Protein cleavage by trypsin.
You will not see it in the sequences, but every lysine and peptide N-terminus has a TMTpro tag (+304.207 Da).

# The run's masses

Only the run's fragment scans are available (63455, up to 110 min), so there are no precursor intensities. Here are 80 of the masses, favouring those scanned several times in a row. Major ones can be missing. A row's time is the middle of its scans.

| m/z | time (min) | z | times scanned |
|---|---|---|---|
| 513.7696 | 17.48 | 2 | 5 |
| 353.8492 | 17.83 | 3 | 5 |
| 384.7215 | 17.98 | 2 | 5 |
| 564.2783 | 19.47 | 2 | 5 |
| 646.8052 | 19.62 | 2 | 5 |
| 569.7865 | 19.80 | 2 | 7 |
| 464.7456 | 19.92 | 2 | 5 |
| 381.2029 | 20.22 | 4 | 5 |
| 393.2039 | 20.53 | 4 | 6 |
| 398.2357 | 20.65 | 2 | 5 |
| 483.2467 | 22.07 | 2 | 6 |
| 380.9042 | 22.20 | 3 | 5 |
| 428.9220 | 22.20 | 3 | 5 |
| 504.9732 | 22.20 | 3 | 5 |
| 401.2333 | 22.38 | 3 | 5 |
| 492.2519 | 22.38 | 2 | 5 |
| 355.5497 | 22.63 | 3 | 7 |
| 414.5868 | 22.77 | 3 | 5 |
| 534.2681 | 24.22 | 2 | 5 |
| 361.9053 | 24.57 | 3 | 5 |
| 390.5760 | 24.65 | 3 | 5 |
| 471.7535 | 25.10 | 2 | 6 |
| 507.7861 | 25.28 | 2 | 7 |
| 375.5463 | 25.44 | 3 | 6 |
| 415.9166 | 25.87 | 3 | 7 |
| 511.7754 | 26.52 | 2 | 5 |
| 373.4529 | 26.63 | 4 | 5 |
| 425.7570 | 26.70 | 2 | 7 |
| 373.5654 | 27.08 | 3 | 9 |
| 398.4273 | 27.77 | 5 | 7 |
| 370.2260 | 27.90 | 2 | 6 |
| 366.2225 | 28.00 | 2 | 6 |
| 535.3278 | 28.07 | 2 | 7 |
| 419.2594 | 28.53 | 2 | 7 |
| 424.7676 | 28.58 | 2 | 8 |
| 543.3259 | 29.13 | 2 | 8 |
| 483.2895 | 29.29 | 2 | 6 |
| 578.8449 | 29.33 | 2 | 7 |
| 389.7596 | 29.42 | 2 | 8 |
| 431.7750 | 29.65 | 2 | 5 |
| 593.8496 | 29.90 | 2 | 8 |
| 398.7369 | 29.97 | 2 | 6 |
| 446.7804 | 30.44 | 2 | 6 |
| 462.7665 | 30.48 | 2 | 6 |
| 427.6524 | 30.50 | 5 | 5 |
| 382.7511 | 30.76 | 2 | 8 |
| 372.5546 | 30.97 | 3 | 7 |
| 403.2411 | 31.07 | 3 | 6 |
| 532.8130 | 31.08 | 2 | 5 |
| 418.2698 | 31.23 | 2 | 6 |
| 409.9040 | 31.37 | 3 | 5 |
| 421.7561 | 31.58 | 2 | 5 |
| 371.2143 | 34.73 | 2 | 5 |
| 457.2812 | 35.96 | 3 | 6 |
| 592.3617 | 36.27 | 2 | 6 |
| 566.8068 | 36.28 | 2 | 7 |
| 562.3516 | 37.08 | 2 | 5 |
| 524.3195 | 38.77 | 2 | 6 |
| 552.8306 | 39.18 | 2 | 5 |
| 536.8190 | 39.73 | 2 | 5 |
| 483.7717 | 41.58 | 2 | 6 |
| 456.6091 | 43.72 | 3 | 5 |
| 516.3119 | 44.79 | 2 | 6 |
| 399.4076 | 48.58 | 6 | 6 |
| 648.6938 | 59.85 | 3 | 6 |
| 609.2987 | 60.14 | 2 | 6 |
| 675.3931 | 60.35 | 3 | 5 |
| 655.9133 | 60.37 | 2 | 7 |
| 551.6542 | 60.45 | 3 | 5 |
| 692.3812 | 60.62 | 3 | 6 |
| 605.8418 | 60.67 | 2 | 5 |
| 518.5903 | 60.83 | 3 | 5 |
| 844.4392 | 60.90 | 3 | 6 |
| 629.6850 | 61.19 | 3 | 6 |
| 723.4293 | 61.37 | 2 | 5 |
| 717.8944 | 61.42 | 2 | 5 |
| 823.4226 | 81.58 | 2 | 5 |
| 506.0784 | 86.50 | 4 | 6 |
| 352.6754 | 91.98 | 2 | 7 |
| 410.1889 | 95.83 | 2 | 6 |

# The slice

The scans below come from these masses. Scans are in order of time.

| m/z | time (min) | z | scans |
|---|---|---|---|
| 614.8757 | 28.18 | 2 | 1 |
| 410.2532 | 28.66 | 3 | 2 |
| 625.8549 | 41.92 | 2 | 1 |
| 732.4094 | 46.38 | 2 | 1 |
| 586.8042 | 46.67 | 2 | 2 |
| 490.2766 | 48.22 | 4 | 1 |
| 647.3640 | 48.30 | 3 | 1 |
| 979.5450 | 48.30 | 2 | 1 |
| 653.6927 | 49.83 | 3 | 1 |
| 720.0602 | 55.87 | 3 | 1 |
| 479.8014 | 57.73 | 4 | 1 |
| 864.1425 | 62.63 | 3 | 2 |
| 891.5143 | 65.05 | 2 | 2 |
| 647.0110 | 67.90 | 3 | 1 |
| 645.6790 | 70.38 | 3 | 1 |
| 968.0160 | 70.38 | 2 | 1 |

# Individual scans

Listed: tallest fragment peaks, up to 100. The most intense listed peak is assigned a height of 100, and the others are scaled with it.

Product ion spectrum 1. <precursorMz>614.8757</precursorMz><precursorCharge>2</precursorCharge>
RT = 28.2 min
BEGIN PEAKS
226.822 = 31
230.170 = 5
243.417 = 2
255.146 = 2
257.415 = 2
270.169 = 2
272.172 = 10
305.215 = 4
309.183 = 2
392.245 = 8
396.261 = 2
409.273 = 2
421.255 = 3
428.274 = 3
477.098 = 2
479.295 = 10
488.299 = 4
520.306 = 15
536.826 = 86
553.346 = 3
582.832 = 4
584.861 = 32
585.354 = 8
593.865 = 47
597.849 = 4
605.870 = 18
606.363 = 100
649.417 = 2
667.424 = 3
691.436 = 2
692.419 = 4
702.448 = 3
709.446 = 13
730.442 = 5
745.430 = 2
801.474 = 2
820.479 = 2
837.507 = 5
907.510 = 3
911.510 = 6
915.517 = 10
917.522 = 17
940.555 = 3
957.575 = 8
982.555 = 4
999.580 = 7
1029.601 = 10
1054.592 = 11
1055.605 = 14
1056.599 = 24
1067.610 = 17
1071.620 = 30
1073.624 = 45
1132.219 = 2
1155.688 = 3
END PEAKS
Assignments: 272.172 y2+ +PR, 428.274 y3+ +R, 709.446 y6+ +PIA, 837.507 y7+ +Q, 392.245 b1+ +S, 520.306 b2+ +Q, 730.442 b4+ +PI, 801.474 b5+ +A, 957.575 b6+ +R, 479.295 b6++, 255.146 y2-NH3+, 692.419 y6-NH3+, 820.479 y7-NH3+, 940.555 b6-NH3+, 702.448 a4+, 605.870 precursor-H2O++, 606.363 precursor-NH3++, 305.215 tag ion
Assignment: SQPIARPR, probability 0.98

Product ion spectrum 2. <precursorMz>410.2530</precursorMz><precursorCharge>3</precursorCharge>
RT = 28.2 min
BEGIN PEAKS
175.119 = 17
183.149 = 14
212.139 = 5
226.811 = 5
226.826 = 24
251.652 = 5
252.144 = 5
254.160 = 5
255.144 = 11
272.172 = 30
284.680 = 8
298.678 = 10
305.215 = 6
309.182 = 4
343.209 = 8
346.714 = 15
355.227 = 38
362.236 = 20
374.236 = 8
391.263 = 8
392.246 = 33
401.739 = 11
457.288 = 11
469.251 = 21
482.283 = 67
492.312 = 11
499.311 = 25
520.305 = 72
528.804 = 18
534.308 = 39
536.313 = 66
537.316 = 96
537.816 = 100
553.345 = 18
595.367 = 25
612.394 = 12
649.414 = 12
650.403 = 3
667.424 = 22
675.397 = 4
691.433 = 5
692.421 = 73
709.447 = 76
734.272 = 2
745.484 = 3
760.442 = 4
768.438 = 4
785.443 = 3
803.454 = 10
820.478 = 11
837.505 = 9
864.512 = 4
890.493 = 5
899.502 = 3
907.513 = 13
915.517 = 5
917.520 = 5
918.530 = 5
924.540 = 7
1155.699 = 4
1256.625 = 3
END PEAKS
The same neutral mass as scan 1, in a different charge state and at about the same time. The peaks in common include that scan's b1+, b2+, y2+, y6+ and y7+.
Assignments: 175.119 y1+ +R, 272.172 y2+ +P, 499.311 y4+ +AR, 612.394 y5+ +I, 709.447 y6+ +P, 355.227 y6++, 837.505 y7+ +Q, 392.246 b1+ +S, 520.305 b2+ +Q, 254.160 y2-H2O+, 255.144 y2-NH3+, 482.283 y4-NH3+, 595.367 y5-NH3+, 692.421 y6-NH3+, 346.714 y6-NH3++, 820.478 y7-NH3+, 492.312 a2+, 305.215 tag ion
Assignment: SQPIARPR, probability 0.99

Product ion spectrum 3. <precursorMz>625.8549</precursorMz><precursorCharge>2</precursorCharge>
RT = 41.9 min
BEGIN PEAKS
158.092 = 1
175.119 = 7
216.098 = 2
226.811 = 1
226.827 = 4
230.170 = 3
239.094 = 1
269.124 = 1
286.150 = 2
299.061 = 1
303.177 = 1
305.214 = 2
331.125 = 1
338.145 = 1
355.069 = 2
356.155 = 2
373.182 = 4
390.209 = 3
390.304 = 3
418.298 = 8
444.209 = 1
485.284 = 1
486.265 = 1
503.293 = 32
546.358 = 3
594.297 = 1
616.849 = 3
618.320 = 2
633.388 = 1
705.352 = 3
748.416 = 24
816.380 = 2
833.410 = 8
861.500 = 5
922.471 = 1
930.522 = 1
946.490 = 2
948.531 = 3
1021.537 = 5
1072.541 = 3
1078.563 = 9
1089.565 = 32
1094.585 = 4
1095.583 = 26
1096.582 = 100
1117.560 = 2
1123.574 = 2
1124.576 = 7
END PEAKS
Assignments: 175.119 y1+ +R, 303.177 y2+ +Q, 390.209 y3+ +S, 503.293 y4+ +I, 618.320 y5+ +D, 705.352 y6+ +S, 833.410 y7+ +Q, 418.298 b1+ +I, 546.358 b2+ +Q, 633.388 b3+ +S, 748.416 b4+ +D, 861.500 b5+ +I, 948.531 b6+ +S, 158.092 y1-NH3+, 286.150 y2-NH3+, 373.182 y3-NH3+, 485.284 y4-H2O+, 486.265 y4-NH3+, 816.380 y7-NH3+, 930.522 b6-H2O+, 390.304 a1+, 616.849 precursor-H2O++, 331.125 int(QSD), 444.209 int(QSDI), 305.214 tag ion
Assignment: IQSDISQR, probability 0.99

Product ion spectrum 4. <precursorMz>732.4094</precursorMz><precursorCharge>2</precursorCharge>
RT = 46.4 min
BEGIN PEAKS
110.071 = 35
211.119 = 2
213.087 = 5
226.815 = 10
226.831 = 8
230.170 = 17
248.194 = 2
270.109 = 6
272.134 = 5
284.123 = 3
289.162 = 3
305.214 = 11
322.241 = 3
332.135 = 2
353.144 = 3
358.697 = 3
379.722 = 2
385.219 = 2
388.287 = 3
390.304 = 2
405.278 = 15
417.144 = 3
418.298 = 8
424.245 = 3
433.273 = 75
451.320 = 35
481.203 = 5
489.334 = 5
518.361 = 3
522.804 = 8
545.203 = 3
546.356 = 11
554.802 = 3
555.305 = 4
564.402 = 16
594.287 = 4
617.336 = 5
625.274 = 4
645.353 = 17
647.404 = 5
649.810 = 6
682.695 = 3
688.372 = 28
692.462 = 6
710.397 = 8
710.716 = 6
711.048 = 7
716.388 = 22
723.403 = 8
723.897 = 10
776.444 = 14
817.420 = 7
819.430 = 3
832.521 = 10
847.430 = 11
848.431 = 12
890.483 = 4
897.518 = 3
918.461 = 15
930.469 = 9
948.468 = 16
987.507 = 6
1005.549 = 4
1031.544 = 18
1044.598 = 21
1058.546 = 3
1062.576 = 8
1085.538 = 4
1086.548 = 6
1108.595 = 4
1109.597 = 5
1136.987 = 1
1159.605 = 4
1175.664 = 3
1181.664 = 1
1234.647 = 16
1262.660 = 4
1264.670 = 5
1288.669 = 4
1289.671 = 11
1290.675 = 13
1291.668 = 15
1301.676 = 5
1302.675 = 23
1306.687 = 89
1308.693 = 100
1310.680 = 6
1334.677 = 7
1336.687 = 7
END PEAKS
Assignments: 289.162 y2+ +NR, 617.336 y6+, 688.372 y7+ +A, 817.420 y8+ +E, 918.461 y9+ +T, 1031.544 y10+ +L, 433.273 b1+ +Q, 546.356 b2+ +L, 647.404 b3+ +T, 776.444 b4+ +E, 1005.549 b7+ +AGT, 1062.576 b8+ +G, 1175.664 b9+ +L, 272.134 y2-NH3+, 385.219 y3-NH3+, 405.278 a1+, 518.361 a2+, 723.403 precursor-H2O++, 723.897 precursor-NH3++, 305.214 tag ion
Assignment: QLTEAGTGLNR, probability 0.99
Probably mixed in: QPDAMTHPDGM[Oxidation]QIK (3+, m/z 731.71): 451.320 y1+, 564.402 y2+, 645.353 b3+, 692.462 y3+, 716.388 b4+, 847.430 b5+, 1085.538 b7+, 1108.595 y7+

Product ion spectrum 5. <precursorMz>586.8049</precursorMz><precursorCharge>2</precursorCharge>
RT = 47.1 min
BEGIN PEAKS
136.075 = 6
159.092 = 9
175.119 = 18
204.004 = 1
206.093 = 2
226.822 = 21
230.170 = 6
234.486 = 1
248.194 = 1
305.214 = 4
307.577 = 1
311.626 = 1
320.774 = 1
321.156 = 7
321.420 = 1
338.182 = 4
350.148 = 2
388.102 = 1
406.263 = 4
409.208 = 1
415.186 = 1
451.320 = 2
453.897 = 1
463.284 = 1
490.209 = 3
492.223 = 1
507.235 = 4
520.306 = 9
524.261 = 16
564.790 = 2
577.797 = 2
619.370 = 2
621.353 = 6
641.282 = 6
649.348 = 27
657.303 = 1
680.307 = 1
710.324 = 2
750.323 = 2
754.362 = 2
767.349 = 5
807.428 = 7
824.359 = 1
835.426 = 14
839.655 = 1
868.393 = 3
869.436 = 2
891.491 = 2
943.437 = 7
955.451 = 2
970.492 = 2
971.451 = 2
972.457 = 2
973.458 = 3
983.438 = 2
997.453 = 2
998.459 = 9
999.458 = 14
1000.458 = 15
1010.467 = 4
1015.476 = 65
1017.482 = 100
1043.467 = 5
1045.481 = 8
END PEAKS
Assignments: 175.119 y1+ +R, 338.182 y2+ +Y, 524.261 y3+ +W, 710.324 y5+ +GE, 767.349 y6+ +G, 406.263 b1+ +T, 463.284 b2+ +G, 520.306 b3+ +G, 649.348 b4+ +E, 835.426 b5+ +W, 321.156 y2-NH3+, 507.235 y3-NH3+, 750.323 y6-NH3+, 621.353 a4+, 807.428 a5+, 577.797 precursor-H2O++, 136.075 imm Y, 159.092 imm W, 305.214 tag ion
Assignment: TGGEWYR, probability 0.99

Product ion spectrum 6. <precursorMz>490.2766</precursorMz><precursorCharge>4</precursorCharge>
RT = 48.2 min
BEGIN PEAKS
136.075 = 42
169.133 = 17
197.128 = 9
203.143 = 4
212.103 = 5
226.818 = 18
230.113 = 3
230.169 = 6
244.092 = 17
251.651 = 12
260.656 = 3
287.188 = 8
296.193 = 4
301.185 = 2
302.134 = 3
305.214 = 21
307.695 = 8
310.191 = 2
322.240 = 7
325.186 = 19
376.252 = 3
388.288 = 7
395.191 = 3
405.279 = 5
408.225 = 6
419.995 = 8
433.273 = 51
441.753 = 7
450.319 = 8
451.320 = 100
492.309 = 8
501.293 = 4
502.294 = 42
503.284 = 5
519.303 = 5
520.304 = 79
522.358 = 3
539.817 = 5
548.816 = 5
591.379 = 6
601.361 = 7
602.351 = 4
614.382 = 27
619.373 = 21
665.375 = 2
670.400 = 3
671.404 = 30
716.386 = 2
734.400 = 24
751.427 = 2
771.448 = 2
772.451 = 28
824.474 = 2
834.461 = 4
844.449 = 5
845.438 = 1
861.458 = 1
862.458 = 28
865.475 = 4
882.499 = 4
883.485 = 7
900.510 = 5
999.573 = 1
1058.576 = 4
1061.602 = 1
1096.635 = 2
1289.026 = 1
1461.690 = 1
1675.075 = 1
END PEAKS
Assignments: 451.320 y1+ +K, 614.382 y2+ +Y, 307.695 y2++, 671.404 y3+ +G, 772.451 y4+ +T, 900.510 y5+ +Q, 999.573 y6+ +V, 1096.635 y7+ +P, 548.816 y7++, 433.273 b1+ +Q, 520.304 b2+ +S, 619.373 b3+ +V, 734.400 b4+ +D, 862.458 b5+ +Q, 1058.576 b7+ +PV, 882.499 y5-H2O+, 883.485 y5-NH3+, 441.753 y5-H2O++, 539.817 y7-H2O++, 502.294 b2-H2O+, 601.361 b3-H2O+, 602.351 b3-NH3+, 716.386 b4-H2O+, 844.449 b5-H2O+, 845.438 b5-NH3+, 405.279 a1+, 492.309 a2+, 591.379 a3+, 834.461 a5+, 169.133 int(PV-CO), 197.128 int(PV), 212.103 int(QT-H2O), 230.113 int(QT), 244.092 int(DQ), 302.134 int(SVD), 325.186 int(QPV), 136.075 imm Y, 305.214 tag ion
Assignment: QSVDQPVQTGYK, probability 0.99

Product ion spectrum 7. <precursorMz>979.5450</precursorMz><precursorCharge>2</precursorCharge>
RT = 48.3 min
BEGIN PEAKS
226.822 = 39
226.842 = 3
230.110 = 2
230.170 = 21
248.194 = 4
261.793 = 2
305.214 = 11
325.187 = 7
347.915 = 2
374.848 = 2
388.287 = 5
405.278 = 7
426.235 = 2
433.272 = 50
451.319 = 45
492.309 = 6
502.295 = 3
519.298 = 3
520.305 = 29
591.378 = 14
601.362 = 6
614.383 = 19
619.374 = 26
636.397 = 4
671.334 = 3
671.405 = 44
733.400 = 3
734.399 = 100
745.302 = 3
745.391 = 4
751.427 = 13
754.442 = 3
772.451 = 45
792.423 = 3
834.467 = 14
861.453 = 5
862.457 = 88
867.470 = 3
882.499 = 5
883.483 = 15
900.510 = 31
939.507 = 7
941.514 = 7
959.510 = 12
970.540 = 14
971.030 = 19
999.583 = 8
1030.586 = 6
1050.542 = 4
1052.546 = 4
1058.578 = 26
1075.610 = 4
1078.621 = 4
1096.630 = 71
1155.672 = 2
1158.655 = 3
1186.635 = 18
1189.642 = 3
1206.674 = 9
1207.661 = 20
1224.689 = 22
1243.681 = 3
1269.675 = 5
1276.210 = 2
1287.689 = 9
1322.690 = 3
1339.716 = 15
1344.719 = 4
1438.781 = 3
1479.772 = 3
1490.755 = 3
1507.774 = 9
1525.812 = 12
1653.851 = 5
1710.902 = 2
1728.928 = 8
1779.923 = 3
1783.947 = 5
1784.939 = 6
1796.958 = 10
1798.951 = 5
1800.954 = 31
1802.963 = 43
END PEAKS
Same neutral mass as scan 6, in a different charge state and at about the same time. Recurring here: scan 6's b7+, y1+, y2+, y3+, y4+, y5+, y6+ and y7+.
Assignments: 451.319 y1+ +K, 614.383 y2+ +Y, 671.405 y3+ +G, 772.451 y4+ +T, 900.510 y5+ +Q, 999.583 y6+ +V, 1096.630 y7+ +P, 1224.689 y8+ +Q, 1339.716 y9+ +D, 1438.781 y10+ +V, 1525.812 y11+ +S, 433.272 b1+ +Q, 520.305 b2+ +S, 619.374 b3+ +V, 734.399 b4+ +D, 862.457 b5+ +Q, 959.510 b6+ +P, 1058.578 b7+ +V, 1186.635 b8+ +Q, 1287.689 b9+ +T, 1507.774 b11+ +GY, 754.442 y4-H2O+, 882.499 y5-H2O+, 883.483 y5-NH3+, 1078.621 y7-H2O+, 1206.674 y8-H2O+, 1207.661 y8-NH3+, 1322.690 y9-NH3+, 502.295 b2-H2O+, 601.362 b3-H2O+, 1269.675 b9-H2O+, 1490.755 b11-NH3+, 405.278 a1+, 492.309 a2+, 591.378 a3+, 834.467 a5+, 1030.586 a7+, 1479.772 a11+, 970.540 precursor-H2O++, 971.030 precursor-NH3++, 325.187 int(QPV), 426.235 int(PVQT), 305.214 tag ion
Assignment: QSVDQPVQTGYK, probability 0.99

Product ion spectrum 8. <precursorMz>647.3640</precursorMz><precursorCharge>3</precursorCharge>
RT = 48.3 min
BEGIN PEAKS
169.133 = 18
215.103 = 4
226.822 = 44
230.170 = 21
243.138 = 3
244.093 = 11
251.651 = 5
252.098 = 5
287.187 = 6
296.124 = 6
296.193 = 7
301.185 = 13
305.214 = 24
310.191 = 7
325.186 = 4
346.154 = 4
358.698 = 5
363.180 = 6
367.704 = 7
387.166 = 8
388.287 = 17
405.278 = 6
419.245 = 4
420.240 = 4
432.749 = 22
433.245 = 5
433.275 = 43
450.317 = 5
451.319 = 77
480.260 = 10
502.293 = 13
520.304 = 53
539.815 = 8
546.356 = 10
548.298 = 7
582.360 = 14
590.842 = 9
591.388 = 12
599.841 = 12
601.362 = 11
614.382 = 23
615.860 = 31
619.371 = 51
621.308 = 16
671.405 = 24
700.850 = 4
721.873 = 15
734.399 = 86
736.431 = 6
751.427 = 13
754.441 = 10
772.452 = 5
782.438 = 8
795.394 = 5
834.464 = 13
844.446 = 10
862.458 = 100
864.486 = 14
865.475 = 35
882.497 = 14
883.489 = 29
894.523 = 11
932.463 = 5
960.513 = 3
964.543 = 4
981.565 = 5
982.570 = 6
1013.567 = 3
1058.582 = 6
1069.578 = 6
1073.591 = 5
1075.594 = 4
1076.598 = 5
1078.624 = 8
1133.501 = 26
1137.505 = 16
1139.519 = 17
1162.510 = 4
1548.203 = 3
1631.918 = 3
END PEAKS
Against scan 7, this peptide measures about 18.01 Da lighter. The peaks in common include that scan's b2+, b3+, b4+, b5+, b7+, y1+, y2+ and y3+. Moved by the same mass: that scan's y4+ to 754.441, y5+ to 882.497, y6+ to 981.565, y7+ to 1078.624.
Assignments: 451.319 y1+ +K, 614.382 y2+ +Y, 671.405 y3+ +G, 754.441 y4+ +T[Dehydrated], 882.497 y5+ +Q, 981.565 y6+ +V, 1078.624 y7+ +P, 539.815 y7++, 433.275 b1+ +Q, 520.304 b2+ +S, 619.371 b3+ +V, 734.399 b4+ +D, 862.458 b5+ +Q, 1058.582 b7+ +PV, 736.431 y4-H2O+, 864.486 y5-H2O+, 865.475 y5-NH3+, 432.749 y5-H2O++, 433.245 y5-NH3++, 964.543 y6-NH3+, 502.293 b2-H2O+, 601.362 b3-H2O+, 844.446 b5-H2O+, 405.278 a1+, 834.464 a5+, 215.103 int(VD), 244.093 int(DQ), 325.186 int(QPV), 305.214 tag ion, 982.570 y6+ M+1
Assignment: QSVDQPVQT[Dehydrated]GYK, probability 0.90

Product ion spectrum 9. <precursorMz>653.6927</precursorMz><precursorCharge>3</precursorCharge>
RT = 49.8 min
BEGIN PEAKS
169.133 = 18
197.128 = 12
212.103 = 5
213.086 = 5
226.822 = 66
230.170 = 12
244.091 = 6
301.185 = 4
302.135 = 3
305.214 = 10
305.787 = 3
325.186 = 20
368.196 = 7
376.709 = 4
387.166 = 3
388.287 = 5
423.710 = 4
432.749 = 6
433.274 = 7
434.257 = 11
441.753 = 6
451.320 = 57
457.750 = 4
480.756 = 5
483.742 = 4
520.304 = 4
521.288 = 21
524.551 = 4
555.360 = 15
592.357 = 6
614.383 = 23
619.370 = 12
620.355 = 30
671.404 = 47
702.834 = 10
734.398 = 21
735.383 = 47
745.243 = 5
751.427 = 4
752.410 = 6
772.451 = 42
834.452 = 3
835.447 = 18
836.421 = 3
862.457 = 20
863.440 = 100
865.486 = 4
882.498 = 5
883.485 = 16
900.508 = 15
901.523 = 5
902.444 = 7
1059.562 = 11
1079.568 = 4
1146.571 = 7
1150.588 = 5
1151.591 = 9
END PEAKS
Relative to scan 6, this peptide measures about 0.98 Da heavier. Shared peaks include that scan's y1+, y2+, y3+, y4+ and y5+. Moved by the same mass: that scan's b1+ to 434.257, b2+ to 521.288, b3+ to 620.355, b4+ to 735.383, b5+ to 863.440.
Assignments: 451.320 y1+ +K, 614.383 y2+ +Y, 671.404 y3+ +G, 772.451 y4+ +T, 900.508 y5+ +Q, 434.257 b1+ +Q[Deamidated], 521.288 b2+ +S, 620.355 b3+ +V, 735.383 b4+ +D, 863.440 b5+ +Q, 1059.562 b7+ +PV, 882.498 y5-H2O+, 883.485 y5-NH3+, 441.753 y5-H2O++, 592.357 a3+, 835.447 a5+, 169.133 int(PV-CO), 197.128 int(PV), 244.091 int(DQ), 302.135 int(SVD), 325.186 int(QPV), 305.214 tag ion
Assignment: Q[Deamidated]SVDQPVQTGYK, probability 0.95

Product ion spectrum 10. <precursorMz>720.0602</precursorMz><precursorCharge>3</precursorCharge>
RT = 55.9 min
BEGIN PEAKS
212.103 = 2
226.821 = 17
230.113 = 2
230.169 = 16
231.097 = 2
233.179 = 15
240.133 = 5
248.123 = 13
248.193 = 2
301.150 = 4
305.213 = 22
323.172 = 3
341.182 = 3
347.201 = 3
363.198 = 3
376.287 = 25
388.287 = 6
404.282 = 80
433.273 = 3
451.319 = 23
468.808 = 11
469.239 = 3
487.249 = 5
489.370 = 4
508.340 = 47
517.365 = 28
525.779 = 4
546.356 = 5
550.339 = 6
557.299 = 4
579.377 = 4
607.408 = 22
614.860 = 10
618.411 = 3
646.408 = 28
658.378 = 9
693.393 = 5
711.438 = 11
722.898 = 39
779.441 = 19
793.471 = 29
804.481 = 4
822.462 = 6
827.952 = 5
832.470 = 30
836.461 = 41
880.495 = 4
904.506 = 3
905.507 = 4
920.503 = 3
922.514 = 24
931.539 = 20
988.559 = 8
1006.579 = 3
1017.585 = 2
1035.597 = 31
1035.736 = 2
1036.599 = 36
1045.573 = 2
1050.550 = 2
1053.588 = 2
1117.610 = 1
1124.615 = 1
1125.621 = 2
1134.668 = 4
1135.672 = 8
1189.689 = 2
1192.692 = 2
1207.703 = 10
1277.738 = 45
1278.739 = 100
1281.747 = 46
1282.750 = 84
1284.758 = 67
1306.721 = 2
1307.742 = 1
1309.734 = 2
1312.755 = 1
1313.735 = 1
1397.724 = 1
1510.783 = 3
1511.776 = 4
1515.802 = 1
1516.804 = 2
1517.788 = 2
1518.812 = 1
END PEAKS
Assignments: 248.123 y2+ +TQ, 487.249 y5+ +PAA, 468.808 b3++ +AQK, 550.339 b4++ +Y, 614.860 b5++ +E, 658.378 b6++ +S, 722.898 b7++ +E, 779.441 b8++ +L, 836.461 b9++ +N, 920.503 b11++ +PA, 230.113 y2-H2O+, 231.097 y2-NH3+, 301.150 y3-H2O+, 469.239 y5-H2O+, 827.952 b9-NH3++, 305.213 tag ion
Assignment: AQKYESELNPAATQ, probability 0.90
Probably mixed in: VIEGEVGK (2+, m/z 719.94): 451.319 y1+, 508.340 y2+, 517.365 b2+, 607.408 y3+, 646.408 b3+, 793.471 y5+, 832.470 b5+, 922.514 y6+, 931.539 b6+, 988.559 b7+, 1035.597 y7+

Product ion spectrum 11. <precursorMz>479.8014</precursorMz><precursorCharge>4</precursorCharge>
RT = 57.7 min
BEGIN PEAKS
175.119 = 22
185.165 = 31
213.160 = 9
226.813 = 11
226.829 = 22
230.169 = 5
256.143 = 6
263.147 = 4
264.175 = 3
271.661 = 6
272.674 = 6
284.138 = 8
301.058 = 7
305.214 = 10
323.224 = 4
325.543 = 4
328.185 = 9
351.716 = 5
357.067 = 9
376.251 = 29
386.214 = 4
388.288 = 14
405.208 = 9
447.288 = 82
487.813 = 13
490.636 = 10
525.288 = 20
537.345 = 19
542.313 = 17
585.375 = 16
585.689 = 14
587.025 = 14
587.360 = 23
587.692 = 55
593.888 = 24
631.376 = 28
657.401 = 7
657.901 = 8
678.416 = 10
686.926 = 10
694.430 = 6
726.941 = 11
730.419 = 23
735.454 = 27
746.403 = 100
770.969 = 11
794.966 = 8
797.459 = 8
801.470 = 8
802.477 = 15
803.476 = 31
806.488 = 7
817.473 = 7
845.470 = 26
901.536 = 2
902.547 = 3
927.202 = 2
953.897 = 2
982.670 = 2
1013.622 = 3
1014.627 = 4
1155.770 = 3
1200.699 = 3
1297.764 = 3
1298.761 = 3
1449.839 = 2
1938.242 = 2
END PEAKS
Assignments: 175.119 y1+ +R, 542.313 y4+ +PNR, 271.661 y4++, 487.813 y5++ +K, 325.543 y5+++, 537.345 y6++ +V, 593.888 y7++ +L, 686.926 y8++ +W, 735.454 y9++ +P, 490.636 y9+++, 770.969 y10++ +A, 376.251 b1+ +A, 447.288 b2+ +A, 730.419 b4+ +PW, 525.288 y4-NH3+, 263.147 y4-NH3++, 585.375 y7-NH3++, 678.416 y8-NH3++, 726.941 y9-NH3++, 305.214 tag ion
Assignment: AAPWLVKPNRR, probability 0.99

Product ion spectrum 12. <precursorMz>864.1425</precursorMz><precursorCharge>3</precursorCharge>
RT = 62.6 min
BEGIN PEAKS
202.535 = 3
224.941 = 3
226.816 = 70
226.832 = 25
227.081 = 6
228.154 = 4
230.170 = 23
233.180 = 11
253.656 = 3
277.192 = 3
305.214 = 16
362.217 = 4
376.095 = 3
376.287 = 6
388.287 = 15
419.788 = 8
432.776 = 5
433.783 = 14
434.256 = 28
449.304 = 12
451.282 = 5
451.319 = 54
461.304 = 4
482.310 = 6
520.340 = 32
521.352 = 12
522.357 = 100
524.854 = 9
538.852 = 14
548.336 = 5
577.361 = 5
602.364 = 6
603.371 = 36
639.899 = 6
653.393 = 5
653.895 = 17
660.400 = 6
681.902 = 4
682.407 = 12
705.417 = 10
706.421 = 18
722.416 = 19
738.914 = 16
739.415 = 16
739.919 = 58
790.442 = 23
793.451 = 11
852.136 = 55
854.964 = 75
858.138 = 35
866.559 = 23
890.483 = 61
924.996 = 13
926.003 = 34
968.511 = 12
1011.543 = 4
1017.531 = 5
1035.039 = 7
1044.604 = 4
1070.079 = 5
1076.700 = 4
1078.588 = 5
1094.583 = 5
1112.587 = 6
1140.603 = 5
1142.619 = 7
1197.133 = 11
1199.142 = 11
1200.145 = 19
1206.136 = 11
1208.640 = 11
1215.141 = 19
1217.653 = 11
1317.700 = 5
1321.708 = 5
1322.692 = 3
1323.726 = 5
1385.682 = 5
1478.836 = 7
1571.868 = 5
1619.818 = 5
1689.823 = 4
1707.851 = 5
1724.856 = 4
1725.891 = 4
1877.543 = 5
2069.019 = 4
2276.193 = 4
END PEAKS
Assignments: no assignments
Assignment: unknown

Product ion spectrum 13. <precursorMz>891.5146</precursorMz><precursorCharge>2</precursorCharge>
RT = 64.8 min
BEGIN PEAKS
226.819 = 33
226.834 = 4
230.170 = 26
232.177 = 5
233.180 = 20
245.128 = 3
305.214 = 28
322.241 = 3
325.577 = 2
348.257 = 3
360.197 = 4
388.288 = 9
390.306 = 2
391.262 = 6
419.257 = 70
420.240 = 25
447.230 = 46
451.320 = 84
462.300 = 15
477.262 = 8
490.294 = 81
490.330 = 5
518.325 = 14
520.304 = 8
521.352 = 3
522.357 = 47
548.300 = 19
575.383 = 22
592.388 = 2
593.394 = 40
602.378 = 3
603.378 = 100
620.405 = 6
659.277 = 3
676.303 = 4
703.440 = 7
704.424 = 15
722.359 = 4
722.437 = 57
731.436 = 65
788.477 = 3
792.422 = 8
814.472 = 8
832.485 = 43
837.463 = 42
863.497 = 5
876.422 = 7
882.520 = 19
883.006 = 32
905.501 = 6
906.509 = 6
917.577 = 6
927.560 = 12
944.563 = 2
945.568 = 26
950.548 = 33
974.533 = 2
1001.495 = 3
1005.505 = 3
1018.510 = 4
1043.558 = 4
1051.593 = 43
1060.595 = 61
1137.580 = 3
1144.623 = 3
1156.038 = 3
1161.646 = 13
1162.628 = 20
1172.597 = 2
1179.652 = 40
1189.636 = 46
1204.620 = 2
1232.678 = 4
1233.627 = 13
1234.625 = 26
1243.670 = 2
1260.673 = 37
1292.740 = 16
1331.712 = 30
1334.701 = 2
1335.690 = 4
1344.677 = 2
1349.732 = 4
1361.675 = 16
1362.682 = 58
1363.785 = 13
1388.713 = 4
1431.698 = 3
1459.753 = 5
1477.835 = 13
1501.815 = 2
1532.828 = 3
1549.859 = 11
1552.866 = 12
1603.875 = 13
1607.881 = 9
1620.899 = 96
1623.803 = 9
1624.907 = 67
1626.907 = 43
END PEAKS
Assignments: 451.320 y1+ +K, 522.357 y2+ +A, 593.394 y3+ +A, 722.437 y4+ +E, 837.463 y5+ +D, 950.548 y6+ +L, 1051.593 y7+ +T, 1179.652 y8+ +Q, 1292.740 y9+ +I, 1363.785 y10+ +A, 419.257 b1+ +N, 490.294 b2+ +A, 603.378 b3+ +I, 731.436 b4+ +Q, 832.485 b5+ +T, 945.568 b6+ +L, 1060.595 b7+ +D, 1189.636 b8+ +E, 1260.673 b9+ +A, 1331.712 b10+ +A, 704.424 y4-H2O+, 1161.646 y8-H2O+, 1162.628 y8-NH3+, 814.472 b5-H2O+, 927.560 b6-H2O+, 391.262 a1+, 462.300 a2+, 575.383 a3+, 703.440 a4+, 917.577 a6+, 1232.678 a9+, 883.006 precursor-NH3++, 305.214 tag ion
Assignment: NAIQTLDEAAK, probability 0.99

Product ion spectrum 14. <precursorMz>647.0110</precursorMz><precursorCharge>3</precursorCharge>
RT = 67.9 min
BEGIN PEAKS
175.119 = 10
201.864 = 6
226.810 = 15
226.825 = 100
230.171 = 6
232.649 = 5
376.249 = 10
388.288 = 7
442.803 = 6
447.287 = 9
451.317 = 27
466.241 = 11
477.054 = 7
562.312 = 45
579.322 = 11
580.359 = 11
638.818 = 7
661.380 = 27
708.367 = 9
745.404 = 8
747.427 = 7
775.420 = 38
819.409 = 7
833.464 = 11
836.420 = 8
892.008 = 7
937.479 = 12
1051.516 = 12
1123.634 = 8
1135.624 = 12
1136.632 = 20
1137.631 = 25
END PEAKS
Assignments: 175.119 y1+ +R, 466.241 y3+ +TW[Trp->Kynurenin], 579.322 y4+ +L, 708.367 y5+ +E, 836.420 y6+ +Q, 937.479 y7+ +T, 1051.516 y8+ +N, 376.249 b1+ +A, 447.287 b2+ +A, 562.312 b3+ +D, 661.380 b4+ +V, 775.420 b5+ +N, 819.409 y6-NH3+, 747.427 a5+
Assignment: AADVNLNTQELTW[Trp->Kynurenin]R, probability 0.85; or something unlisted, probability 0.15

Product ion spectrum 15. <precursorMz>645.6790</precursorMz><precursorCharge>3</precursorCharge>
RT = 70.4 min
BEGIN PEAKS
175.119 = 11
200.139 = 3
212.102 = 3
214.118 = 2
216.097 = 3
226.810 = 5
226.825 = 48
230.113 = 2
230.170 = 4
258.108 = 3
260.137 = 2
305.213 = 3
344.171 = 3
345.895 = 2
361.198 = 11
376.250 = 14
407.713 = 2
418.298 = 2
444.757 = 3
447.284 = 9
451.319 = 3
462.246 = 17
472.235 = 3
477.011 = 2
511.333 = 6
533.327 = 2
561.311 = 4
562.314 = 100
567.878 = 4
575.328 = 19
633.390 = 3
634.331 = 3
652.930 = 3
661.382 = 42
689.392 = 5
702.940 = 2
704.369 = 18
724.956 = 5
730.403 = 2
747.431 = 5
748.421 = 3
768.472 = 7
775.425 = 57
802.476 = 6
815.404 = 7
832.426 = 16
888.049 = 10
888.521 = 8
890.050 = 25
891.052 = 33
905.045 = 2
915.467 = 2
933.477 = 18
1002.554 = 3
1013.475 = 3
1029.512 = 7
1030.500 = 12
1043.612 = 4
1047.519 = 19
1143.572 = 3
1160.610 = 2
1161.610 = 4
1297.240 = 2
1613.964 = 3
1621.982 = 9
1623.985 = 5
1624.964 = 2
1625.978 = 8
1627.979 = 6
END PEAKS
Compared with scan 14, this peptide measures about 4.00 Da lighter. Recurring here: scan 14's b1+, b2+, b3+, b4+, b5+ and y1+. Moved by the same mass: that scan's y3+ to 462.246, y4+ to 575.328, y5+ to 704.369, y6+ to 832.426, y7+ to 933.477.
Assignments: 175.119 y1+ +R, 361.198 y2+ +W, 462.246 y3+ +T, 575.328 y4+ +L, 704.369 y5+ +E, 832.426 y6+ +Q, 933.477 y7+ +T, 1047.519 y8+ +N, 1160.610 y9+ +L, 376.250 b1+ +A, 447.284 b2+ +A, 562.314 b3+ +D, 661.382 b4+ +V, 775.425 b5+ +N, 1002.554 b7+ +LN, 344.171 y2-NH3+, 815.404 y6-NH3+, 407.713 y6-H2O++, 915.467 y7-H2O+, 1029.512 y8-H2O+, 1030.500 y8-NH3+, 1143.572 y9-NH3+, 633.390 a4+, 747.431 a5+, 212.102 int(TQ-H2O), 214.118 int(VN), 216.097 int(NT), 230.113 int(TQ), 258.108 int(QE), 305.213 tag ion
Assignment: AADVNLNTQELTWR, probability 0.99

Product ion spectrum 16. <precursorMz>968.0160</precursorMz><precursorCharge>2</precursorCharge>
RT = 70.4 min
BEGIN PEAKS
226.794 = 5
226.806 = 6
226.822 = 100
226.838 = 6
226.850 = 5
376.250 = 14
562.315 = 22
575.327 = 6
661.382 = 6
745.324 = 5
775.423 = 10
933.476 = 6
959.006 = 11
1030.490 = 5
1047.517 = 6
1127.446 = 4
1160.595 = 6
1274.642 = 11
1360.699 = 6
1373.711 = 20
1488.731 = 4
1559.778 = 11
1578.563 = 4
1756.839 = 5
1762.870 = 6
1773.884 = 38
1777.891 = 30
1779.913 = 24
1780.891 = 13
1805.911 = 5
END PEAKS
Same neutral mass as scan 15, at another charge and at about the same time. The peaks in common include that scan's b1+, b3+, b4+, b5+, y4+, y7+, y8+ and y9+.
Assignments: 575.327 y4+, 933.476 y7+ +TQE, 1047.517 y8+ +N, 1160.595 y9+ +L, 1274.642 y10+ +N, 1373.711 y11+ +V, 1488.731 y12+ +D, 1559.778 y13+ +A, 376.250 b1+ +A, 562.315 b3+ +AD, 661.382 b4+ +V, 775.423 b5+ +N, 1360.699 b10+, 1030.490 y8-NH3+, 959.006 precursor-H2O++
Assignment: AADVNLNTQELTWR, probability 0.99

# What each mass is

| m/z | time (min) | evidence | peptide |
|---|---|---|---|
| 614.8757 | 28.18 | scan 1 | SQPIARPR |
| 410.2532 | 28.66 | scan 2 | SQPIARPR |
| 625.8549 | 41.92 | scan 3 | IQSDISQR |
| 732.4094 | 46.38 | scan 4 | QLTEAGTGLNR |
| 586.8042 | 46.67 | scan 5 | TGGEWYR |
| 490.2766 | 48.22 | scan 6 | QSVDQPVQTGYK |
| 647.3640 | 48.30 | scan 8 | QSVDQPVQT[Dehydrated]GYK |
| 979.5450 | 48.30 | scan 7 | QSVDQPVQTGYK |
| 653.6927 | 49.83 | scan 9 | Q[Deamidated]SVDQPVQTGYK |
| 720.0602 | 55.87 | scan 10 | AQKYESELNPAATQ |
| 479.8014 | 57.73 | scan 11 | AAPWLVKPNRR |
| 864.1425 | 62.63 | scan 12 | unknown |
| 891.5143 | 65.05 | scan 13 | NAIQTLDEAAK |
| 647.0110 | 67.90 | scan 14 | AADVNLNTQELTW[Trp->Kynurenin]R |
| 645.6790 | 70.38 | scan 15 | AADVNLNTQELTWR |
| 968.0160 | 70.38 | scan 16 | AADVNLNTQELTWR |